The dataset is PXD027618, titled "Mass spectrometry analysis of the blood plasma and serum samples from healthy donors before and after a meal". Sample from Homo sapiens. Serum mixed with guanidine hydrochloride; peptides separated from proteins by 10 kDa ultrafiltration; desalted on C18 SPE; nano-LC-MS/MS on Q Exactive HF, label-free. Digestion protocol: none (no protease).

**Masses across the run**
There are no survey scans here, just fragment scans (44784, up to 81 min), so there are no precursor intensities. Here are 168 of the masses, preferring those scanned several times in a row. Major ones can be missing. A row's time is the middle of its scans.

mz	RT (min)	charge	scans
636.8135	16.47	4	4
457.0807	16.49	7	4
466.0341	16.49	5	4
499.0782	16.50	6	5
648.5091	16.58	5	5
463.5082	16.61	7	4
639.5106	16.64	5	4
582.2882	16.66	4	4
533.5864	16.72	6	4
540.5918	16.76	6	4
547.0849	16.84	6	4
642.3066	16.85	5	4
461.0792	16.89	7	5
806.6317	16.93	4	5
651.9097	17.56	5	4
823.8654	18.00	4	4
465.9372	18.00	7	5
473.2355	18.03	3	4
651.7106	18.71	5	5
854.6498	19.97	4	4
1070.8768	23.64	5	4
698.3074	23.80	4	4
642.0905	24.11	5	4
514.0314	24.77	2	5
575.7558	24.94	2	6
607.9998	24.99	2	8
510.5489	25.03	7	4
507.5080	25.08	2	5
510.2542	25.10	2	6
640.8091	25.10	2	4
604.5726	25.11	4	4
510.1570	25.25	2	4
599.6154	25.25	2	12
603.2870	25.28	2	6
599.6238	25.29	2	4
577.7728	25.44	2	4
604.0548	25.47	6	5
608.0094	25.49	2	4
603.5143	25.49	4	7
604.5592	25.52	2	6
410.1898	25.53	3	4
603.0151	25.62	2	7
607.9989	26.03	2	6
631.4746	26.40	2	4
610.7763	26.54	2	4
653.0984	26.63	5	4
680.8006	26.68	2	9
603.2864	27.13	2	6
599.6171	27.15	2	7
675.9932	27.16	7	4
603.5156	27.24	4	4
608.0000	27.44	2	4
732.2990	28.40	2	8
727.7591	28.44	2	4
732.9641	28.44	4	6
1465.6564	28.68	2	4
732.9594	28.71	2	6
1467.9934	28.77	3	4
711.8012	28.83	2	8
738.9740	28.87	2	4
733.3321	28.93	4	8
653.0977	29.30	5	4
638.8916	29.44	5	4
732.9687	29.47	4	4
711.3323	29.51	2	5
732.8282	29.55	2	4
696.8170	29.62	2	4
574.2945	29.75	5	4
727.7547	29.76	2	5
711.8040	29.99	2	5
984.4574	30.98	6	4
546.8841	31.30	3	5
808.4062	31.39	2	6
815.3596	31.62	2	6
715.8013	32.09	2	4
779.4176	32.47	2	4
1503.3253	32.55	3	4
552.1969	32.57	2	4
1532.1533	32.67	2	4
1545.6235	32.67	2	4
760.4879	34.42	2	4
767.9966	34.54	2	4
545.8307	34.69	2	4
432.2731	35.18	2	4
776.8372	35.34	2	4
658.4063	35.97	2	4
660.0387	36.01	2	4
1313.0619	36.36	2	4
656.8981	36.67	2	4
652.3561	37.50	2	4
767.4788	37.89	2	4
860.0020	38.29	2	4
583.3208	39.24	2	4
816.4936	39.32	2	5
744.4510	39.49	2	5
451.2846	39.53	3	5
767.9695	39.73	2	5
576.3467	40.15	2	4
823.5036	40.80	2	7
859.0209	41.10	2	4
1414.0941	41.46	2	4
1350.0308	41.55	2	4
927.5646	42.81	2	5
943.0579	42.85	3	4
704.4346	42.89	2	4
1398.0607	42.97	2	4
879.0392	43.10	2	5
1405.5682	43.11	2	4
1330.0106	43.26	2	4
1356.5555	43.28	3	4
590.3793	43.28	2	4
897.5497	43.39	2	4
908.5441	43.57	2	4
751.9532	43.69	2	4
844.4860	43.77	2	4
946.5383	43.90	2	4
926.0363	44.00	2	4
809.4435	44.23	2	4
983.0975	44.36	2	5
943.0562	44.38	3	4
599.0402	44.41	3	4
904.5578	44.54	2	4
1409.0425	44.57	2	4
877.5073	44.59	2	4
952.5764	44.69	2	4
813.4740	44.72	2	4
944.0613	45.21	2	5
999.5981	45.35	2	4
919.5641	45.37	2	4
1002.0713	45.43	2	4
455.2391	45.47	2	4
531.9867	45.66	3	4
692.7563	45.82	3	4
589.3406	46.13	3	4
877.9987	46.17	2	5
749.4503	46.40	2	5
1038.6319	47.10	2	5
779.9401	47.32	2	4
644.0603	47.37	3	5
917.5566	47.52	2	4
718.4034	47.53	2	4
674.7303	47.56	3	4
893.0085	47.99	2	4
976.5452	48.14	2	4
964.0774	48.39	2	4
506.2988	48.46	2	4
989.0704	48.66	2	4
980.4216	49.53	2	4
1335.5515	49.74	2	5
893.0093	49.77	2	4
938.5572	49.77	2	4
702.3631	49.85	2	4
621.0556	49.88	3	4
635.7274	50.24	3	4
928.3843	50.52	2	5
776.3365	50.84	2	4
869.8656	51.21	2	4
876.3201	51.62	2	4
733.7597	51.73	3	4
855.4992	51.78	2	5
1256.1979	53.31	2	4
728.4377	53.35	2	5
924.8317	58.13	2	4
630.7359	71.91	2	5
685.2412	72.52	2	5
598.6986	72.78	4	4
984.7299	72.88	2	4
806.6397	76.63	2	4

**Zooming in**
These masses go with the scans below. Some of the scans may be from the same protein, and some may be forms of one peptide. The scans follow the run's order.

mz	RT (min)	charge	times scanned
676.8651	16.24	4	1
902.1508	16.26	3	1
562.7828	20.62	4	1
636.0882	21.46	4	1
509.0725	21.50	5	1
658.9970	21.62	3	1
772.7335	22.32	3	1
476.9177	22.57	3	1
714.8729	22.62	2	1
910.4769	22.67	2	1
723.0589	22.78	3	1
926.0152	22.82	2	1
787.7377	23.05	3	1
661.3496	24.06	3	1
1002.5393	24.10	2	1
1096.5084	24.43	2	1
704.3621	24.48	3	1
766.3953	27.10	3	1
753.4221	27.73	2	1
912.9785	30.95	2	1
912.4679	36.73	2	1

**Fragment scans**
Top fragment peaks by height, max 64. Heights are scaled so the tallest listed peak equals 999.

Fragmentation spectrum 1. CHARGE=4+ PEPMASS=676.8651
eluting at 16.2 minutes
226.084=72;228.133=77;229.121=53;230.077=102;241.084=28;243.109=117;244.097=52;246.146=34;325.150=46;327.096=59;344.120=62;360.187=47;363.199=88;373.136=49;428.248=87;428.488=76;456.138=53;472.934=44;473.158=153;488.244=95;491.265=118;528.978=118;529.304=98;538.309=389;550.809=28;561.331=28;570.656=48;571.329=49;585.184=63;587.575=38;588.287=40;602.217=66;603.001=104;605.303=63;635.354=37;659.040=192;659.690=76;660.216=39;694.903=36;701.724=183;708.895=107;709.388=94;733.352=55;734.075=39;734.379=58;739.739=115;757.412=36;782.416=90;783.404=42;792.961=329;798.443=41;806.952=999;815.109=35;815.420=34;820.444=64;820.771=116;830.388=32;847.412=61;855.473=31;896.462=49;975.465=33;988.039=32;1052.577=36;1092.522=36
Peak annotations: y(2) at 246.146 | y(3) at 360.187 | y(4) at 488.244 | y(10) at 1092.522 | b(11) 2+ at 708.895 | b(11) 3+ at 472.934 | b(12) 2+ at 757.412 | b(13) 2+ at 806.952 | b(13) 3+ at 538.309 | b(14) 2+ at 855.473 | b(14) 3+ at 570.656 | b(15) 3+ at 603.001 | b(16) 3+ at 635.354 | b(17) 2+ at 988.039 | b(17) 3+ at 659.040 | b(18) 3+ at 701.724 | b(19) 3+ at 739.739 | b(20) 3+ at 782.416 | b(21) 3+ at 820.444 | y(2)-H2O at 228.133 | y(2)-NH3 at 229.121 | b(13)-NH3 2+ at 798.443 | int(QN) at 243.109 | int(PPPA) at 363.199 | int(PPPAQN) at 605.303
First choice: REKPRVQEKQHPVPPPAQNQNQV [almost certain]

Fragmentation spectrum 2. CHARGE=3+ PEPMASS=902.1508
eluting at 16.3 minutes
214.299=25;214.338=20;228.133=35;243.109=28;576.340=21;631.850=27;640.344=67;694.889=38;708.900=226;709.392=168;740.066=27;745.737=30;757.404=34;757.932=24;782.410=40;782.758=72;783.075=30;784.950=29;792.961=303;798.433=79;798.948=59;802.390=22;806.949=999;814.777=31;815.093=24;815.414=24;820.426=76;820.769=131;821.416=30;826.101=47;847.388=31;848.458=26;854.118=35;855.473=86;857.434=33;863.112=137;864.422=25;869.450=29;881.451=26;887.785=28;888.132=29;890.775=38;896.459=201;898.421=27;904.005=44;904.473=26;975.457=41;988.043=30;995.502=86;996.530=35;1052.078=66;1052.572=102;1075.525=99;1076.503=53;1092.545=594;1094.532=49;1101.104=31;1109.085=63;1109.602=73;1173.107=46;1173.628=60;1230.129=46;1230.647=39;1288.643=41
Same neutral mass as scan 1, at another charge and at about the same time. Recurring here: that scan's b(11) 2+, b(12) 2+, b(13) 2+, b(14) 2+, b(17) 2+ and y(10).
Peak annotations: y(8) at 898.421 | y(9) at 995.502 | y(10) at 1092.545 | y(12) at 1288.643 | b(9) 2+ at 576.340 | b(11) 2+ at 708.900 | b(12) 2+ at 757.404 | b(13) 2+ at 806.949 | b(14) 2+ at 855.473 | b(15) 2+ at 904.005 | b(17) 2+ at 988.043 | b(18) 2+ at 1052.078 | b(19) 2+ at 1109.085 | b(20) 2+ at 1173.107 | b(21) 2+ at 1230.129 | y(2)-H2O at 228.133 | y(10)-NH3 at 1075.525 | b(10)-NH3 2+ at 631.850 | b(13)-NH3 2+ at 798.433 | p-NH3 3+ at 896.459 | int(QN) at 243.109 | b(18) 2+ isotope at 1052.572
First choice: REKPRVQEKQHPVPPPAQNQNQV [highly likely]

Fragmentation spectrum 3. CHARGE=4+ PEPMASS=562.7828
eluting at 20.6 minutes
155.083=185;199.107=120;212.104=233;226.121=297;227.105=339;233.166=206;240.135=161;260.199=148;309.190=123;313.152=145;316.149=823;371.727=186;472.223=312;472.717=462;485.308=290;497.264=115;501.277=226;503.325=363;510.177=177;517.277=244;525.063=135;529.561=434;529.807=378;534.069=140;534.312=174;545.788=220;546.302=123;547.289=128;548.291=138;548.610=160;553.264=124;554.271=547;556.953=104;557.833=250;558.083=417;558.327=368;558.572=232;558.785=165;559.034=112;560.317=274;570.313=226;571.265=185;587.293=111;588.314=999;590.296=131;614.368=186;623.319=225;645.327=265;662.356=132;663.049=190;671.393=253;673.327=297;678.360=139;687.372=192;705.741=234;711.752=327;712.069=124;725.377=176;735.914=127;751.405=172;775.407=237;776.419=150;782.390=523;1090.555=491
Peak annotations: y(3) at 316.149 | y(4) 2+ at 227.105 | y(6) at 623.319 | y(7) at 751.405 | y(9) 2+ at 497.264 | y(10) at 1090.555 | y(10) 2+ at 545.788 | y(16) 2+ at 782.390 | y(17) 3+ at 554.271 | b(5) at 517.277 | b(6) at 588.314 | y(13)-NH3 2+ at 673.327 | b(6)-H2O at 570.313 | b(13)-NH3 2+ at 571.265 | a(6) at 560.317 | int(PGG) at 212.104 | int(PGA) at 226.121 | int(SQP) at 313.152
First choice: KFSPGAPGGSGSQPNQKLGHPEA [highly likely]

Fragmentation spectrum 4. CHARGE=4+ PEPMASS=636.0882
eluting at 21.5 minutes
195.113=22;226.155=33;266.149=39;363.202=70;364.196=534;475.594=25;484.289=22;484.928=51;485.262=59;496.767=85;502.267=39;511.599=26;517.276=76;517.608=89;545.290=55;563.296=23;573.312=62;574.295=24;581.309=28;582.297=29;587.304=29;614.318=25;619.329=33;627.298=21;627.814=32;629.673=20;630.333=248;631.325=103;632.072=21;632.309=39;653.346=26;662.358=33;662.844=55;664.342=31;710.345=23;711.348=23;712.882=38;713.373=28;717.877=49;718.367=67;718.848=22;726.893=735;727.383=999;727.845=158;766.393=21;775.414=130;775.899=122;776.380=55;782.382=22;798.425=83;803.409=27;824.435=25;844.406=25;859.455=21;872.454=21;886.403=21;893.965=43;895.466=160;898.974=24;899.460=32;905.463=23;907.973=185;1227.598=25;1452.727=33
Peak annotations: y(4) at 502.267 | y(5) at 573.312 | y(6) at 630.333 | y(7) at 727.383 | y(7) 2+ at 364.196 | y(8) at 798.425 | y(9) at 895.466 | y(10) 2+ at 496.767 | y(11) 2+ at 545.290 | b(2) at 226.155 | b(8) 2+ at 484.289 | b(12) 2+ at 662.358 | b(13) 2+ at 726.893 | b(13) 3+ at 484.928 | b(14) 2+ at 775.414 | b(14) 3+ at 517.276 | b(16) 2+ at 872.454 | b(17) 2+ at 907.973 | y(7)-NH3 at 710.345 | b(12)-H2O 2+ at 653.346 | b(13)-H2O 2+ at 717.877 | b(13)-NH3 2+ at 718.367 | b(14)-H2O 2+ at 766.393 | b(17)-H2O 2+ at 898.974 | b(17)-NH3 2+ at 899.460 | int(PP) at 195.113 | int(PPA) at 266.149 | int(PPPA) at 363.202 | b(13) 3+ isotope at 485.262 | b(14) 3+ isotope at 517.608
First choice: KPKVNPFRPGDSEPPPAPGAQRAQ [highly likely]

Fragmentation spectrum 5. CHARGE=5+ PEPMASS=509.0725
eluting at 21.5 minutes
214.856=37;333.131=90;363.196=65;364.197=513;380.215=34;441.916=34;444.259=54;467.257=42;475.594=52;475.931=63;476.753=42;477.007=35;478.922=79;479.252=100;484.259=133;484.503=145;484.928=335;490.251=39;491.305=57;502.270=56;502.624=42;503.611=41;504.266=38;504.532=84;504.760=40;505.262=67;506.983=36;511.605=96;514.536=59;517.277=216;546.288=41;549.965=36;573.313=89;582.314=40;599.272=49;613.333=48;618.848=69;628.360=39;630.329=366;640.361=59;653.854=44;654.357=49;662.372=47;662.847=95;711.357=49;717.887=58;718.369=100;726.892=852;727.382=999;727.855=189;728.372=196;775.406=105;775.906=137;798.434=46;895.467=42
Same neutral mass as scan 4, at another charge and at about the same time. Recurring here: scan 4's b(14) 3+, y(4), y(5), y(6), y(7), y(7) 2+, y(8) and y(9).
Peak annotations: y(4) at 502.270 | y(5) at 573.313 | y(6) at 630.329 | y(7) at 727.382 | y(7) 2+ at 364.197 | y(8) at 798.434 | y(9) at 895.467 | b(11) 2+ at 618.848 | b(12) 2+ at 662.372 | b(12) 3+ at 441.916 | b(13) 2+ at 726.892 | b(13) 3+ at 484.928 | b(14) 2+ at 775.406 | b(14) 3+ at 517.277 | b(12)-NH3 2+ at 653.854 | b(13)-H2O 2+ at 717.887 | b(13)-NH3 2+ at 718.369 | b(12)-NH3 2+ isotope at 654.357 | b(14) 2+ isotope at 775.906
First choice: KPKVNPFRPGDSEPPPAPGAQRAQ [highly likely]

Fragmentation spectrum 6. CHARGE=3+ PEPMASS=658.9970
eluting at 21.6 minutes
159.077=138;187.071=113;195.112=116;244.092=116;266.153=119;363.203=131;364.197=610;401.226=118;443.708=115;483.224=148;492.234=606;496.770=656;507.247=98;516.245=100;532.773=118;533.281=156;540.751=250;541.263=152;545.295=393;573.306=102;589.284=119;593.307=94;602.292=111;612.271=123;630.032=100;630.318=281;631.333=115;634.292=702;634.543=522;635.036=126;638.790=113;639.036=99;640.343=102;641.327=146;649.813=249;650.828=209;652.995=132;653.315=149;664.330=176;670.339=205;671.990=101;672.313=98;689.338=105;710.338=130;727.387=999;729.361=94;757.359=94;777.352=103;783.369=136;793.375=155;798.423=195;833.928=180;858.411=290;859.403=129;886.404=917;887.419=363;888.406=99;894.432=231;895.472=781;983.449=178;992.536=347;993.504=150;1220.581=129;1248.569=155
Relative to scan 4, this peptide measures about 566.35 Da lighter. Shared peaks include scan 4's y(5), y(7), y(7) 2+, y(8), y(9), y(10) 2+ and y(11) 2+. Shifted by that mass, divided by the ion's charge: that scan's b(13) 2+ to 443.708 (b(8) 2+ here), b(14) 2+ to 492.234 (b(9) 2+ here), b(16) 2+ to 589.284 (b(11) 2+ here).
Peak annotations: y(5) at 573.306 | y(7) at 727.387 | y(7) 2+ at 364.197 | y(8) at 798.423 | y(9) at 895.472 | y(10) at 992.536 | y(10) 2+ at 496.770 | y(11) 2+ at 545.295 | b(3) at 401.226 | b(6) at 670.339 | b(7) at 757.359 | b(8) at 886.404 | b(8) 2+ at 443.708 | b(9) at 983.449 | b(9) 2+ at 492.234 | b(10) 2+ at 540.751 | b(11) 2+ at 589.284 | b(9)-H2O 2+ at 483.224 | b(13)-H2O 2+ at 664.330 | a(8) at 858.411 | p-H2O 3+ at 652.995 | p-NH3 3+ at 653.315 | int(PP) at 195.112 | int(PPA) at 266.153 | int(PPPA) at 363.203
First choice: PFRPGDSEPPPAPGAQRAQ [almost certain]

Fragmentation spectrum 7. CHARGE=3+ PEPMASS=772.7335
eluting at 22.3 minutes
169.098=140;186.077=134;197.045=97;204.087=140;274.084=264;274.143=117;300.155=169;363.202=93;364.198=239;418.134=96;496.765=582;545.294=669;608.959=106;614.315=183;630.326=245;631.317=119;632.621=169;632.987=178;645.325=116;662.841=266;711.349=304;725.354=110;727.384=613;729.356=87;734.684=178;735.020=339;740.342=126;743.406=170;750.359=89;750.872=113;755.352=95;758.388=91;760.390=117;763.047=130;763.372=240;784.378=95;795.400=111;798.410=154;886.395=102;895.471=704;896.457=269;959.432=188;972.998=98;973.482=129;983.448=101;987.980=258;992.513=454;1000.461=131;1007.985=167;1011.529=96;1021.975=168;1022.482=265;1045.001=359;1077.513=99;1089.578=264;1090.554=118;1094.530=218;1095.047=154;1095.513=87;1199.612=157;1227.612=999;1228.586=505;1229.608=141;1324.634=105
Relative to scan 4, the neutral mass is about 225.15 Da lighter. Shared peaks include that scan's y(6), y(7), y(7) 2+, y(8), y(9), y(10) 2+ and y(11) 2+. Shifted by that mass, divided by the ion's charge: that scan's b(13) 2+ to 614.315 (b(11) 2+ here), b(14) 2+ to 662.841 (b(12) 2+ here), b(17) 2+ to 795.400 (b(15) 2+ here).
Peak annotations: y(6) at 630.326 | y(7) at 727.384 | y(7) 2+ at 364.198 | y(8) at 798.410 | y(9) at 895.471 | y(10) at 992.513 | y(10) 2+ at 496.765 | y(11) at 1089.578 | y(11) 2+ at 545.294 | y(19) 2+ at 987.980 | y(20) 2+ at 1045.001 | y(21) 2+ at 1094.530 | b(9) at 1011.529 | b(11) at 1227.612 | b(11) 2+ at 614.315 | b(12) at 1324.634 | b(12) 2+ at 662.841 | b(13) 2+ at 711.349 | b(15) 2+ at 795.400 | b(6)-NH3 2+ at 363.202 | b(14)-H2O 2+ at 750.872 | a(11) at 1199.612 | int(PA) at 169.098
First choice: KVNPFRPGDSEPPPAPGAQRAQ [highly likely]

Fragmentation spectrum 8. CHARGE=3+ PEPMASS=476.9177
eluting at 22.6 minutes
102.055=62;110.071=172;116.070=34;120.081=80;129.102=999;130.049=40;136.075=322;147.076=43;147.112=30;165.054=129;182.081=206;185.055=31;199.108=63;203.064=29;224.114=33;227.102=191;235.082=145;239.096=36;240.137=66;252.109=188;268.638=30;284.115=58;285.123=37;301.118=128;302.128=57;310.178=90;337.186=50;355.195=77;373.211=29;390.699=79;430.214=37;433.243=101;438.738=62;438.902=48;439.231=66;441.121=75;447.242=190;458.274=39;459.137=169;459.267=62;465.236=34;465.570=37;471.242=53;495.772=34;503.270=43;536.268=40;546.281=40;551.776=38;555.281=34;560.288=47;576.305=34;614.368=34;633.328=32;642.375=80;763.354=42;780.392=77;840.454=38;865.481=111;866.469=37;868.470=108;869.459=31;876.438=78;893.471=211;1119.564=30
Peak annotations: y(1) at 182.081 | y(2) at 310.178 | y(4) at 536.268 | y(4) 2+ at 268.638 | y(11) 3+ at 438.902 | b(2) at 252.109 | b(4) at 555.281 | b(7) at 780.392 | b(7) 2+ at 390.699 | b(8) at 893.471 | b(8) 2+ at 447.242 | b(9) 2+ at 495.772 | b(10) at 1119.564 | b(10) 2+ at 560.288 | y(2)-NH3 2+ at 147.076 | b(2)-NH3 at 235.082 | b(7)-NH3 at 763.354 | b(8)-NH3 at 876.438 | b(10)-NH3 2+ at 551.776 | a(2) at 224.114 | a(8) at 865.481 | p-NH3 3+ at 471.242 | int(PEK-H2O) at 337.186 | int(PEK) at 355.195 | Imm-E at 102.055 | Imm-H at 110.071 | Imm-F at 120.081 | Imm-Y at 136.075
First choice: NHFRPAGLPEKY [almost certain]

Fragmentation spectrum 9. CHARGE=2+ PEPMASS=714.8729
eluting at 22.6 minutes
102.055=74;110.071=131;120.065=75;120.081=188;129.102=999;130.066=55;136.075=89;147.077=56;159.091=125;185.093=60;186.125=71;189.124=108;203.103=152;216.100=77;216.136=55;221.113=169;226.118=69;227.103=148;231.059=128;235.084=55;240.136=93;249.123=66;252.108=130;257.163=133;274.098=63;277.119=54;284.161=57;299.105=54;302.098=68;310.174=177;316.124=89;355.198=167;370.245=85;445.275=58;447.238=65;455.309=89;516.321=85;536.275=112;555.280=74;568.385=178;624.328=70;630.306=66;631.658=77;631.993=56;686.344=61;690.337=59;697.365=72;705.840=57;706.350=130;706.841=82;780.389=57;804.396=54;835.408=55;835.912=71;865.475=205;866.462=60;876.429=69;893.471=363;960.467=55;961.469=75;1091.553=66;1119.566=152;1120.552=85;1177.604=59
The same neutral mass as scan 8, at another charge and at about the same time. Shared peaks include that scan's b(2), b(4), b(7), b(8), b(8) 2+, b(10), y(2) and y(4).
Peak annotations: y(2) at 310.174 | y(4) at 536.275 | b(2) at 252.108 | b(4) at 555.280 | b(7) at 780.389 | b(8) at 893.471 | b(8) 2+ at 447.238 | b(10) at 1119.566 | b(11) 2+ at 624.328 | b(2)-NH3 at 235.084 | a(8) at 865.475 | p-NH3 2+ at 706.350 | int(PAG) at 226.118 | int(PEK) at 355.198 | Imm-E at 102.055 | Imm-H at 110.071 | Imm-F at 120.081 | Imm-Y at 136.075
First choice: NHFRPAGLPEKY [almost certain]

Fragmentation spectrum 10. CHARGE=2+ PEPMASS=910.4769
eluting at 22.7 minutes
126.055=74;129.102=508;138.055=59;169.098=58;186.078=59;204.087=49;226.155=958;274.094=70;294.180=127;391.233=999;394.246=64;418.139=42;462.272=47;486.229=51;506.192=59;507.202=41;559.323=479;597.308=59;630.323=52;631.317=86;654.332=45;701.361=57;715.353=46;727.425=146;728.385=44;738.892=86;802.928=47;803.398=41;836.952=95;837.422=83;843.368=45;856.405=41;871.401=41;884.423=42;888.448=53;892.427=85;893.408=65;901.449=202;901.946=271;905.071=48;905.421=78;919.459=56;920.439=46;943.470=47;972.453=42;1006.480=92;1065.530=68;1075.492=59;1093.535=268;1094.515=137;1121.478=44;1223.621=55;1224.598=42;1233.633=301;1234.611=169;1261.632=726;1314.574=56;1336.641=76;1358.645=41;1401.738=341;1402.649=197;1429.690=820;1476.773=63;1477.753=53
Peak annotations: y(2) at 294.180 | y(3) at 391.233 | y(4) at 462.272 | y(5) at 559.323 | y(7) at 727.425 | y(13) at 1223.621 | y(15) at 1476.773 | y(15) 2+ at 738.892 | y(16) 2+ at 802.928 | b(5) at 597.308 | b(6) at 654.332 | b(9) at 919.459 | b(11) at 1093.535 | b(13) at 1261.632 | b(13) 2+ at 631.317 | b(15) at 1429.690 | b(15) 2+ at 715.353 | b(9)-H2O at 901.449 | a(13) at 1233.633 | p-NH3 2+ at 901.946 | int(PA) at 169.098 | int(PK) at 226.155 | int(PAPK) at 394.246
First choice: NTQPRGPPASSPAPAPKF [almost certain]

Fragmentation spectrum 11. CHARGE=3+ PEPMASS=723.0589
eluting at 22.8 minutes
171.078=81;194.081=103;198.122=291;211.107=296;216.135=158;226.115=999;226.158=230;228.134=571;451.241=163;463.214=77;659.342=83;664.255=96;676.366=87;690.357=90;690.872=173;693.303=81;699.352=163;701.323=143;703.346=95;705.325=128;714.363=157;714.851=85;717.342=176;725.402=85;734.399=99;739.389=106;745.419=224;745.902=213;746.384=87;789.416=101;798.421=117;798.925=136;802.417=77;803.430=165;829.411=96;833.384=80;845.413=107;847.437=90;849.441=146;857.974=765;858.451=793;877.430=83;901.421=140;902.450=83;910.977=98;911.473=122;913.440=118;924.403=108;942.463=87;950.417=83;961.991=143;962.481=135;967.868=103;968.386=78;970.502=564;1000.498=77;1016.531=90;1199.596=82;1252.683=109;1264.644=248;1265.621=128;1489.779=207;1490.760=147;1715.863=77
Peak annotations: y(4) at 463.214 | y(6) at 699.352 | y(11) at 1264.644 | y(13) 2+ at 745.419 | y(15) 2+ at 857.974 | b(2) at 228.134 | y(15)-NH3 2+ at 849.441 | y(17)-NH3 2+ at 961.991 | b(2)-NH3 at 211.107
First choice: VQPQPQPKPQVQLHVQSQT [highly likely]

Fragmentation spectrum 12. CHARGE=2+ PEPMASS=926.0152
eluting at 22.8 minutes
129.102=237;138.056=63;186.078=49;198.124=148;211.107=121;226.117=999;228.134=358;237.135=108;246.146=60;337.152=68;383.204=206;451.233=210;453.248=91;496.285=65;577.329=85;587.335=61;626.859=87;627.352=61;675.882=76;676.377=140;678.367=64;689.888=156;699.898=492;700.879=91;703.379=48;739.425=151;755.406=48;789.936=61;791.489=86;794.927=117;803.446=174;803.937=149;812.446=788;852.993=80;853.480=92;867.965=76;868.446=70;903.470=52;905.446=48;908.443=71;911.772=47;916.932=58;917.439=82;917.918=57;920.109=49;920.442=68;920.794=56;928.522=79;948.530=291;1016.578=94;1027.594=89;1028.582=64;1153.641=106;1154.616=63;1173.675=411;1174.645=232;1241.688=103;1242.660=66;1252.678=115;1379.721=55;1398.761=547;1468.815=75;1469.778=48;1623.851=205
Relative to scan 11, the neutral mass is about 316.14 Da lighter. Recurring here: that scan's b(2). Shifted by that mass, divided by the ion's charge: scan 11's y(6) to 383.204 (y(3) here), y(15) 2+ to 699.898 (y(12) 2+ here).
Peak annotations: y(2) at 246.146 | y(3) at 383.204 | y(4) at 496.285 | y(8) at 948.530 | y(10) at 1173.675 | y(10) 2+ at 587.335 | y(12) at 1398.761 | y(12) 2+ at 699.898 | y(14) 2+ at 812.446 | b(2) at 228.134 | b(4) at 453.248 | b(6) at 678.367 | b(13) at 1468.815 | b(14) 2+ at 803.446 | b(15) 2+ at 852.993 | y(13)-NH3 2+ at 755.406 | y(14)-NH3 2+ at 803.937 | y(15)-NH3 2+ at 867.965 | b(2)-NH3 at 211.107 | b(14)-NH3 2+ at 794.927 | int(QP-CO) at 198.124 | int(QP) at 226.117 | int(HV) at 237.135 | int(QPQP) at 451.233 | int(PQPQPK) at 676.377
First choice: VQPQPQPKPQVQLHVQ [almost certain]

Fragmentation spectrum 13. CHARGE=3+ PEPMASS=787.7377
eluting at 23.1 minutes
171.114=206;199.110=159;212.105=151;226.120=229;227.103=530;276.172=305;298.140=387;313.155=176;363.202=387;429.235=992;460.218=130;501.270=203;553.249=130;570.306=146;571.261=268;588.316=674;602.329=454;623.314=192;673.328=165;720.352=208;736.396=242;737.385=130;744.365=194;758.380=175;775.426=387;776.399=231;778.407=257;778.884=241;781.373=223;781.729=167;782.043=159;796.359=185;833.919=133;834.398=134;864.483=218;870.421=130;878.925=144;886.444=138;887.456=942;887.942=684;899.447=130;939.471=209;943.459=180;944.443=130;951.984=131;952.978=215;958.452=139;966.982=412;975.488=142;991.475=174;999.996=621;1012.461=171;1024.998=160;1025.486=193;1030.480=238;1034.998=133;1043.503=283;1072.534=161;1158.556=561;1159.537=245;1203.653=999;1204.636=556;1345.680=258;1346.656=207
Relative to scan 3, the neutral mass is about 113.09 Da heavier. Recurring here: that scan's b(6). Shifted by that mass, divided by the ion's charge: that scan's y(3) to 429.235 (y(4) here), y(6) to 736.396 (y(7) here), y(7) to 864.483 (y(8) here), y(10) to 1203.653 (y(11) here), y(10) 2+ to 602.329 (y(11) 2+ here).
Peak annotations: y(4) at 429.235 | y(6) at 623.314 | y(7) at 736.396 | y(8) at 864.483 | y(11) at 1203.653 | y(11) 2+ at 602.329 | y(18) 2+ at 887.456 | y(21) 2+ at 999.996 | y(22) 2+ at 1043.503 | b(2) at 276.172 | b(3) at 363.202 | b(6) at 588.316 | b(10) at 886.444 | b(11) at 943.459 | b(12) at 1030.480 | b(13) at 1158.556 | b(20) 2+ at 966.982 | y(18)-NH3 2+ at 878.925 | y(21)-NH3 2+ at 991.475 | y(22)-NH3 2+ at 1034.998 | b(6)-H2O at 570.306 | b(13)-NH3 2+ at 571.261 | p-H2O 3+ at 781.729 | int(LG) at 171.114 | int(PN) at 212.105 | int(QP) at 226.120 | int(PE) at 227.103 | int(PEA) at 298.140
First choice: KFSPGAPGGSGSQPNQKLGHPEAL [highly likely]

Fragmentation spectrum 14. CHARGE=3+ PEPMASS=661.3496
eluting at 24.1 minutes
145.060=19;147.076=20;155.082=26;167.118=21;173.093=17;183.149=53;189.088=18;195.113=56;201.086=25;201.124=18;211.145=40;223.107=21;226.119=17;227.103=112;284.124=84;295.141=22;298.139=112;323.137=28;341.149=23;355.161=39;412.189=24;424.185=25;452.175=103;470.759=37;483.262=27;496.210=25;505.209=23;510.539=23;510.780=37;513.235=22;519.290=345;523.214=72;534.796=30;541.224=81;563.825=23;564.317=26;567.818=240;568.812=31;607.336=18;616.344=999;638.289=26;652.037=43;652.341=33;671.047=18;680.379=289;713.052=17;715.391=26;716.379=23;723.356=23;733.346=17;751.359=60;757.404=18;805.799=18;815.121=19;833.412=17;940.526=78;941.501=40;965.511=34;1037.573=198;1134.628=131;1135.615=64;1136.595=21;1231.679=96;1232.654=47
Peak annotations: y(8) at 940.526 | y(8) 2+ at 470.759 | y(9) at 1037.573 | y(9) 2+ at 519.290 | y(10) at 1134.628 | y(10) 2+ at 567.818 | y(11) at 1231.679 | y(11) 2+ at 616.344 | b(4) at 341.149 | b(6) at 541.224 | b(8) at 751.359 | y(9)-NH3 2+ at 510.780 | y(11)-H2O 2+ at 607.336 | b(4)-H2O at 323.137 | b(5)-H2O at 452.175 | b(6)-H2O at 523.214 | b(8)-H2O at 733.346 | int(GP) at 155.082 | int(PP-CO) at 167.118 | int(EA-CO) at 173.093 | int(PI-CO) at 183.149 | int(PP) at 195.113 | int(EA) at 201.086 | int(PI) at 211.145 | int(PQ) at 226.119 | int(PE) at 227.103 | int(GPE) at 284.124 | int(PEA) at 298.139 | int(GPEA) at 355.161
First choice: EGGPEAPIPPPPQPREKVS [highly likely]

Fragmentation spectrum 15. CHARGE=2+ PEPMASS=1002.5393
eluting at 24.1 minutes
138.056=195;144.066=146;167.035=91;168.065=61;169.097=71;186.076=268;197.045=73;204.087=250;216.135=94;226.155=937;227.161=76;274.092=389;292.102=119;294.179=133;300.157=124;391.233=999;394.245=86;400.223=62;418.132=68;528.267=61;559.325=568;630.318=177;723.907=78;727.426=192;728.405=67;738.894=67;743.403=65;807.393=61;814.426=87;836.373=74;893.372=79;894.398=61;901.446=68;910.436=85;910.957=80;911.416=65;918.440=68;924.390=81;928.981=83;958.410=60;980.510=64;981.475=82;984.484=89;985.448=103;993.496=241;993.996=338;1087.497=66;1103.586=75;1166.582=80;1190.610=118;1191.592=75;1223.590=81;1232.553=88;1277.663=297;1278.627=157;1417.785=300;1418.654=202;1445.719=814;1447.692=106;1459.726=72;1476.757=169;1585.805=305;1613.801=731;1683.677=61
Relative to scan 10, the neutral mass is about 184.12 Da heavier. Shared peaks include that scan's y(2), y(3), y(5), y(7) and y(15) 2+. Moved by the same mass: scan 10's b(9) to 1103.586 (b(11) here), b(11) to 1277.663 (b(13) here).
Peak annotations: y(2) at 294.179 | y(3) at 391.233 | y(5) at 559.325 | y(7) at 727.426 | y(15) 2+ at 738.894 | b(4) at 400.223 | b(11) at 1103.586 | b(12) at 1190.610 | b(13) at 1277.663 | b(13)-H2O 2+ at 630.318 | int(PAPK) at 394.245
First choice: LANTQPRGPPASSPAPAPKF [highly likely]

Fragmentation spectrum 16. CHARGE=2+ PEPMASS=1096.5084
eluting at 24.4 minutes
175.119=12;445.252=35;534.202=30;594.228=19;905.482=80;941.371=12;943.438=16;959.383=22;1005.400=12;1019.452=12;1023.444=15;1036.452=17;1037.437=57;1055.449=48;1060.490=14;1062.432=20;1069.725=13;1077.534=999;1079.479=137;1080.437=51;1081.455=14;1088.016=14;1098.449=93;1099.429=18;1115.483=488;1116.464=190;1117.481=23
Peak annotations: -
First choice: unknown

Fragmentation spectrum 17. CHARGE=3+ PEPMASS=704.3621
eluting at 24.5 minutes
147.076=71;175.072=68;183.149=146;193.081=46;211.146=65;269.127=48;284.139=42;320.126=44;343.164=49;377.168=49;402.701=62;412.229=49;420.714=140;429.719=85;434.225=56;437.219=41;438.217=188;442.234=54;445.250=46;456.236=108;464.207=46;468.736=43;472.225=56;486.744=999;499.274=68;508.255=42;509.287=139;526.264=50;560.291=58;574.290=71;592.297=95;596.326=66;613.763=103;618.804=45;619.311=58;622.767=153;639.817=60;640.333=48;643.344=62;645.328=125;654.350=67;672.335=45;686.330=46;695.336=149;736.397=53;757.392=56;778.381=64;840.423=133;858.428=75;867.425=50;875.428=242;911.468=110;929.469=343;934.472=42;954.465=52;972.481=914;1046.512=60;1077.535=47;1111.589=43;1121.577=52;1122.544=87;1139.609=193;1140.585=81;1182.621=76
Peak annotations: y(2) at 193.081 | y(4) at 377.168 | y(5) at 464.207 | y(6) at 592.297 | y(7) at 778.381 | y(8) at 875.428 | y(8) 2+ at 438.217 | y(9) at 972.481 | y(9) 2+ at 486.744 | y(11) at 1182.621 | b(2) at 175.072 | b(7) at 643.344 | b(9) at 757.392 | b(10) at 858.428 | b(10) 2+ at 429.719 | b(11) at 929.469 | b(13) at 1139.609 | y(6)-H2O at 574.290 | y(9)-H2O at 954.465 | b(10)-H2O at 840.423 | b(10)-H2O 2+ at 420.714 | b(11)-H2O at 911.468 | b(11)-H2O 2+ at 456.236 | a(2) at 147.076 | int(PL-CO) at 183.149 | int(PL) at 211.146 | int(PW) at 284.139 | int(PPWK) at 509.287
First choice: SSTKPAAGGTAPLPPWKSPSSS [almost certain]

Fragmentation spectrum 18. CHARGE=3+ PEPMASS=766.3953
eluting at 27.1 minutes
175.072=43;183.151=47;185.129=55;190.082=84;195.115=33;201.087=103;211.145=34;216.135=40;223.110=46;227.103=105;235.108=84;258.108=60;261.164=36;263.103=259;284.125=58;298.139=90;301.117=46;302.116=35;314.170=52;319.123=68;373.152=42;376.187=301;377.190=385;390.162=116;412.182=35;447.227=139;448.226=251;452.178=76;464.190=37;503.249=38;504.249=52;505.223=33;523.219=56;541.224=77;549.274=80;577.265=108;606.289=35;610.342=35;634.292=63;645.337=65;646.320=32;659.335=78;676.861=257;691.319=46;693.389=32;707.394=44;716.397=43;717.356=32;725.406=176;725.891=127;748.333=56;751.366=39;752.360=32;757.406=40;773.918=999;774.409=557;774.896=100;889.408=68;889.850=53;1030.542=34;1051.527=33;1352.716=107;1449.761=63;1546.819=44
Relative to scan 14, this peptide measures about 315.14 Da heavier. Recurring here: that scan's b(6) and b(8). Shifted by that mass, divided by the ion's charge: that scan's y(9) to 1352.716 (y(12) here), y(9) 2+ to 676.861 (y(12) 2+ here), y(10) to 1449.761 (y(13) here), y(11) to 1546.819 (y(14) here), y(11) 2+ to 773.918 (y(14) 2+ here).
Peak annotations: y(9) at 1030.542 | y(12) at 1352.716 | y(12) 2+ at 676.861 | y(13) at 1449.761 | y(14) at 1546.819 | y(14) 2+ at 773.918 | b(6) at 541.224 | b(8) at 751.366 | b(5)-H2O at 452.178 | b(6)-H2O at 523.219 | int(GPE) at 284.125 | int(PEA) at 298.139
First choice: EGGPEAPIPPPPQPREKVSSID [about even]

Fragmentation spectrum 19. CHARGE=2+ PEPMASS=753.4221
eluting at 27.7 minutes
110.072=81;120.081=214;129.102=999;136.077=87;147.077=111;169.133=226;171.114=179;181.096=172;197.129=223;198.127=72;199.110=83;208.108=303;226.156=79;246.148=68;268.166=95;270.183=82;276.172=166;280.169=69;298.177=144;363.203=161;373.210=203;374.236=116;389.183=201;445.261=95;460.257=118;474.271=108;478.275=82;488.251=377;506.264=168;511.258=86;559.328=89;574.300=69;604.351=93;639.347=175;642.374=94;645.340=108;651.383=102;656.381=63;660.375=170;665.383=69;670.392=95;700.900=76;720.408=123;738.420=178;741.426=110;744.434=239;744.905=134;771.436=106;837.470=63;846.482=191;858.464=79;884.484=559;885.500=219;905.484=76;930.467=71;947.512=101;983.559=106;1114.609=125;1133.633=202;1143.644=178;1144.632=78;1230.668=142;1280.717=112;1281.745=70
Peak annotations: y(4) at 373.210 | y(8) at 846.482 | y(9) at 947.512 | y(9) 2+ at 474.271 | y(11) at 1143.644 | b(2) at 276.172 | b(3) at 363.203 | b(4) at 460.257 | b(5) at 559.328 | b(6) at 660.375 | b(10) at 1133.633 | b(11) at 1230.668 | b(12) 2+ at 665.383 | b(13) 2+ at 700.900 | b(6)-H2O at 642.374 | b(12)-H2O 2+ at 656.381 | p-NH3 2+ at 744.905 | int(PVA) at 268.166 | int(PVT-H2O) at 280.169 | int(PVT) at 298.177 | int(PVTPKF) at 670.392 | Imm-F at 120.081
First choice: KFSPVTPKFTPVAS [almost certain]

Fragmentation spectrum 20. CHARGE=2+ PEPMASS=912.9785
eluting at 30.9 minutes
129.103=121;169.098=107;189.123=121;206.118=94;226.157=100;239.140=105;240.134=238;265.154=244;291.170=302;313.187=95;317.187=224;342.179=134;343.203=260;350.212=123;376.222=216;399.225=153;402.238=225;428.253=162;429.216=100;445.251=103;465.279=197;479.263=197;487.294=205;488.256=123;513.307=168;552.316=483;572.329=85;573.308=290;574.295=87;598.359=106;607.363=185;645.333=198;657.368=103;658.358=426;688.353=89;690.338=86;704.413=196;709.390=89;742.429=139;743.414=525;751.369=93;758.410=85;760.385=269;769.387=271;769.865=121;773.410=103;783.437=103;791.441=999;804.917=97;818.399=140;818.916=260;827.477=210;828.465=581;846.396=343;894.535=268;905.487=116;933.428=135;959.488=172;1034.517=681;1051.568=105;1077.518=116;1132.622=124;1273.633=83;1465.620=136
Peak annotations: y(2) at 189.123 | y(11) at 1034.517 | y(14) at 1273.633 | b(3) at 313.187 | b(6) at 552.316 | b(9) at 791.441 | b(12) at 1132.622 | b(17) 2+ at 769.387 | b(18) 2+ at 818.916 | b(14)-NH3 2+ at 645.333 | b(15)-H2O 2+ at 688.353 | b(17)-H2O 2+ at 760.385 | int(PAA) at 240.134 | int(PPF) at 342.179 | int(PPFS) at 429.216 | int(PKPAA) at 465.279 | int(PAAPAA) at 479.263
First choice: SPKPAAPAAPPFSSSSGVLG [highly likely]

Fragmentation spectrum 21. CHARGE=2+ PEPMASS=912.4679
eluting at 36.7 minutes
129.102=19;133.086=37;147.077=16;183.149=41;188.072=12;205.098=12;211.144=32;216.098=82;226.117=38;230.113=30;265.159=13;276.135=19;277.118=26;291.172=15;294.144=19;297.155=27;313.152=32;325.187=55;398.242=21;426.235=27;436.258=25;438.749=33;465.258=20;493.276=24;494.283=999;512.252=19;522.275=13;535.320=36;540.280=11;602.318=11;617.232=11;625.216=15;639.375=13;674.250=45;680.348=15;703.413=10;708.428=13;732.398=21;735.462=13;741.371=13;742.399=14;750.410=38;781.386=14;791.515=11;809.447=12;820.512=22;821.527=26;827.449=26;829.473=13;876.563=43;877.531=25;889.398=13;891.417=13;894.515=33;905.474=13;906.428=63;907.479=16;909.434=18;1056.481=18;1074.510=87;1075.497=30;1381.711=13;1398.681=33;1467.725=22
Peak annotations: y(2) at 294.144 | y(8) at 906.428 | y(10) at 1074.510 | y(13) at 1398.681 | b(2) at 216.098 | b(3) at 313.152 | b(4) at 426.235 | b(7) at 750.410 | y(2)-H2O at 276.135 | y(2)-NH3 at 277.118 | y(8)-NH3 at 889.398 | b(7)-H2O at 732.398 | a(4) at 398.242
First choice: SQPLPQVPAPAQSQTQF [highly likely]

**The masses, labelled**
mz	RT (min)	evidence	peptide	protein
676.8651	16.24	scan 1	REKPRVQEKQHPVPPPAQNQNQV	ZYX
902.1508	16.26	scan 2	REKPRVQEKQHPVPPPAQNQNQV	ZYX
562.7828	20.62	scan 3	KFSPGAPGGSGSQPNQKLGHPEA	ZYX
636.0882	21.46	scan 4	KPKVNPFRPGDSEPPPAPGAQRAQ	ZYX
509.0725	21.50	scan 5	KPKVNPFRPGDSEPPPAPGAQRAQ	ZYX
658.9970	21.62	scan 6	PFRPGDSEPPPAPGAQRAQ	ZYX
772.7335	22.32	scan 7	KVNPFRPGDSEPPPAPGAQRAQ	ZYX
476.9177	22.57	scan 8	NHFRPAGLPEKY	SAA2 (or a close relative)
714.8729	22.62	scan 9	NHFRPAGLPEKY	SAA2 (or a close relative)
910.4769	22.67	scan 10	NTQPRGPPASSPAPAPKF	ZYX
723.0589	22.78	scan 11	VQPQPQPKPQVQLHVQSQT	ZYX
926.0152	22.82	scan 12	VQPQPQPKPQVQLHVQ	ZYX
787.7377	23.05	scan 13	KFSPGAPGGSGSQPNQKLGHPEAL	ZYX
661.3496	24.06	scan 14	EGGPEAPIPPPPQPREKVS	ZYX
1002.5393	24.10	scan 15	LANTQPRGPPASSPAPAPKF	ZYX
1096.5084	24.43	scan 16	not assigned	-
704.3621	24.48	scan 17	SSTKPAAGGTAPLPPWKSPSSS	ZYX
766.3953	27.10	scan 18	EGGPEAPIPPPPQPREKVSSID (uncertain)	ZYX, if the peptide is right
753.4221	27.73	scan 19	KFSPVTPKFTPVAS	ZYX
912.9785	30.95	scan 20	SPKPAAPAAPPFSSSSGVLG	TGFB1I1
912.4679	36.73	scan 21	SQPLPQVPAPAQSQTQF	ZYX

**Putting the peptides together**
- Scans 1, 2, 3, 4, 5, 6, 7, 10, 11, 12, 13, 14, 15, 17, 19 and 21: 14 peptides of Zyxin (ZYX, Q15942). These scans cover residues 33-56, 124-142, 185-222, 224-242, 247-302 and 320-342 of its 572 residues. Scan 18 may belong here too.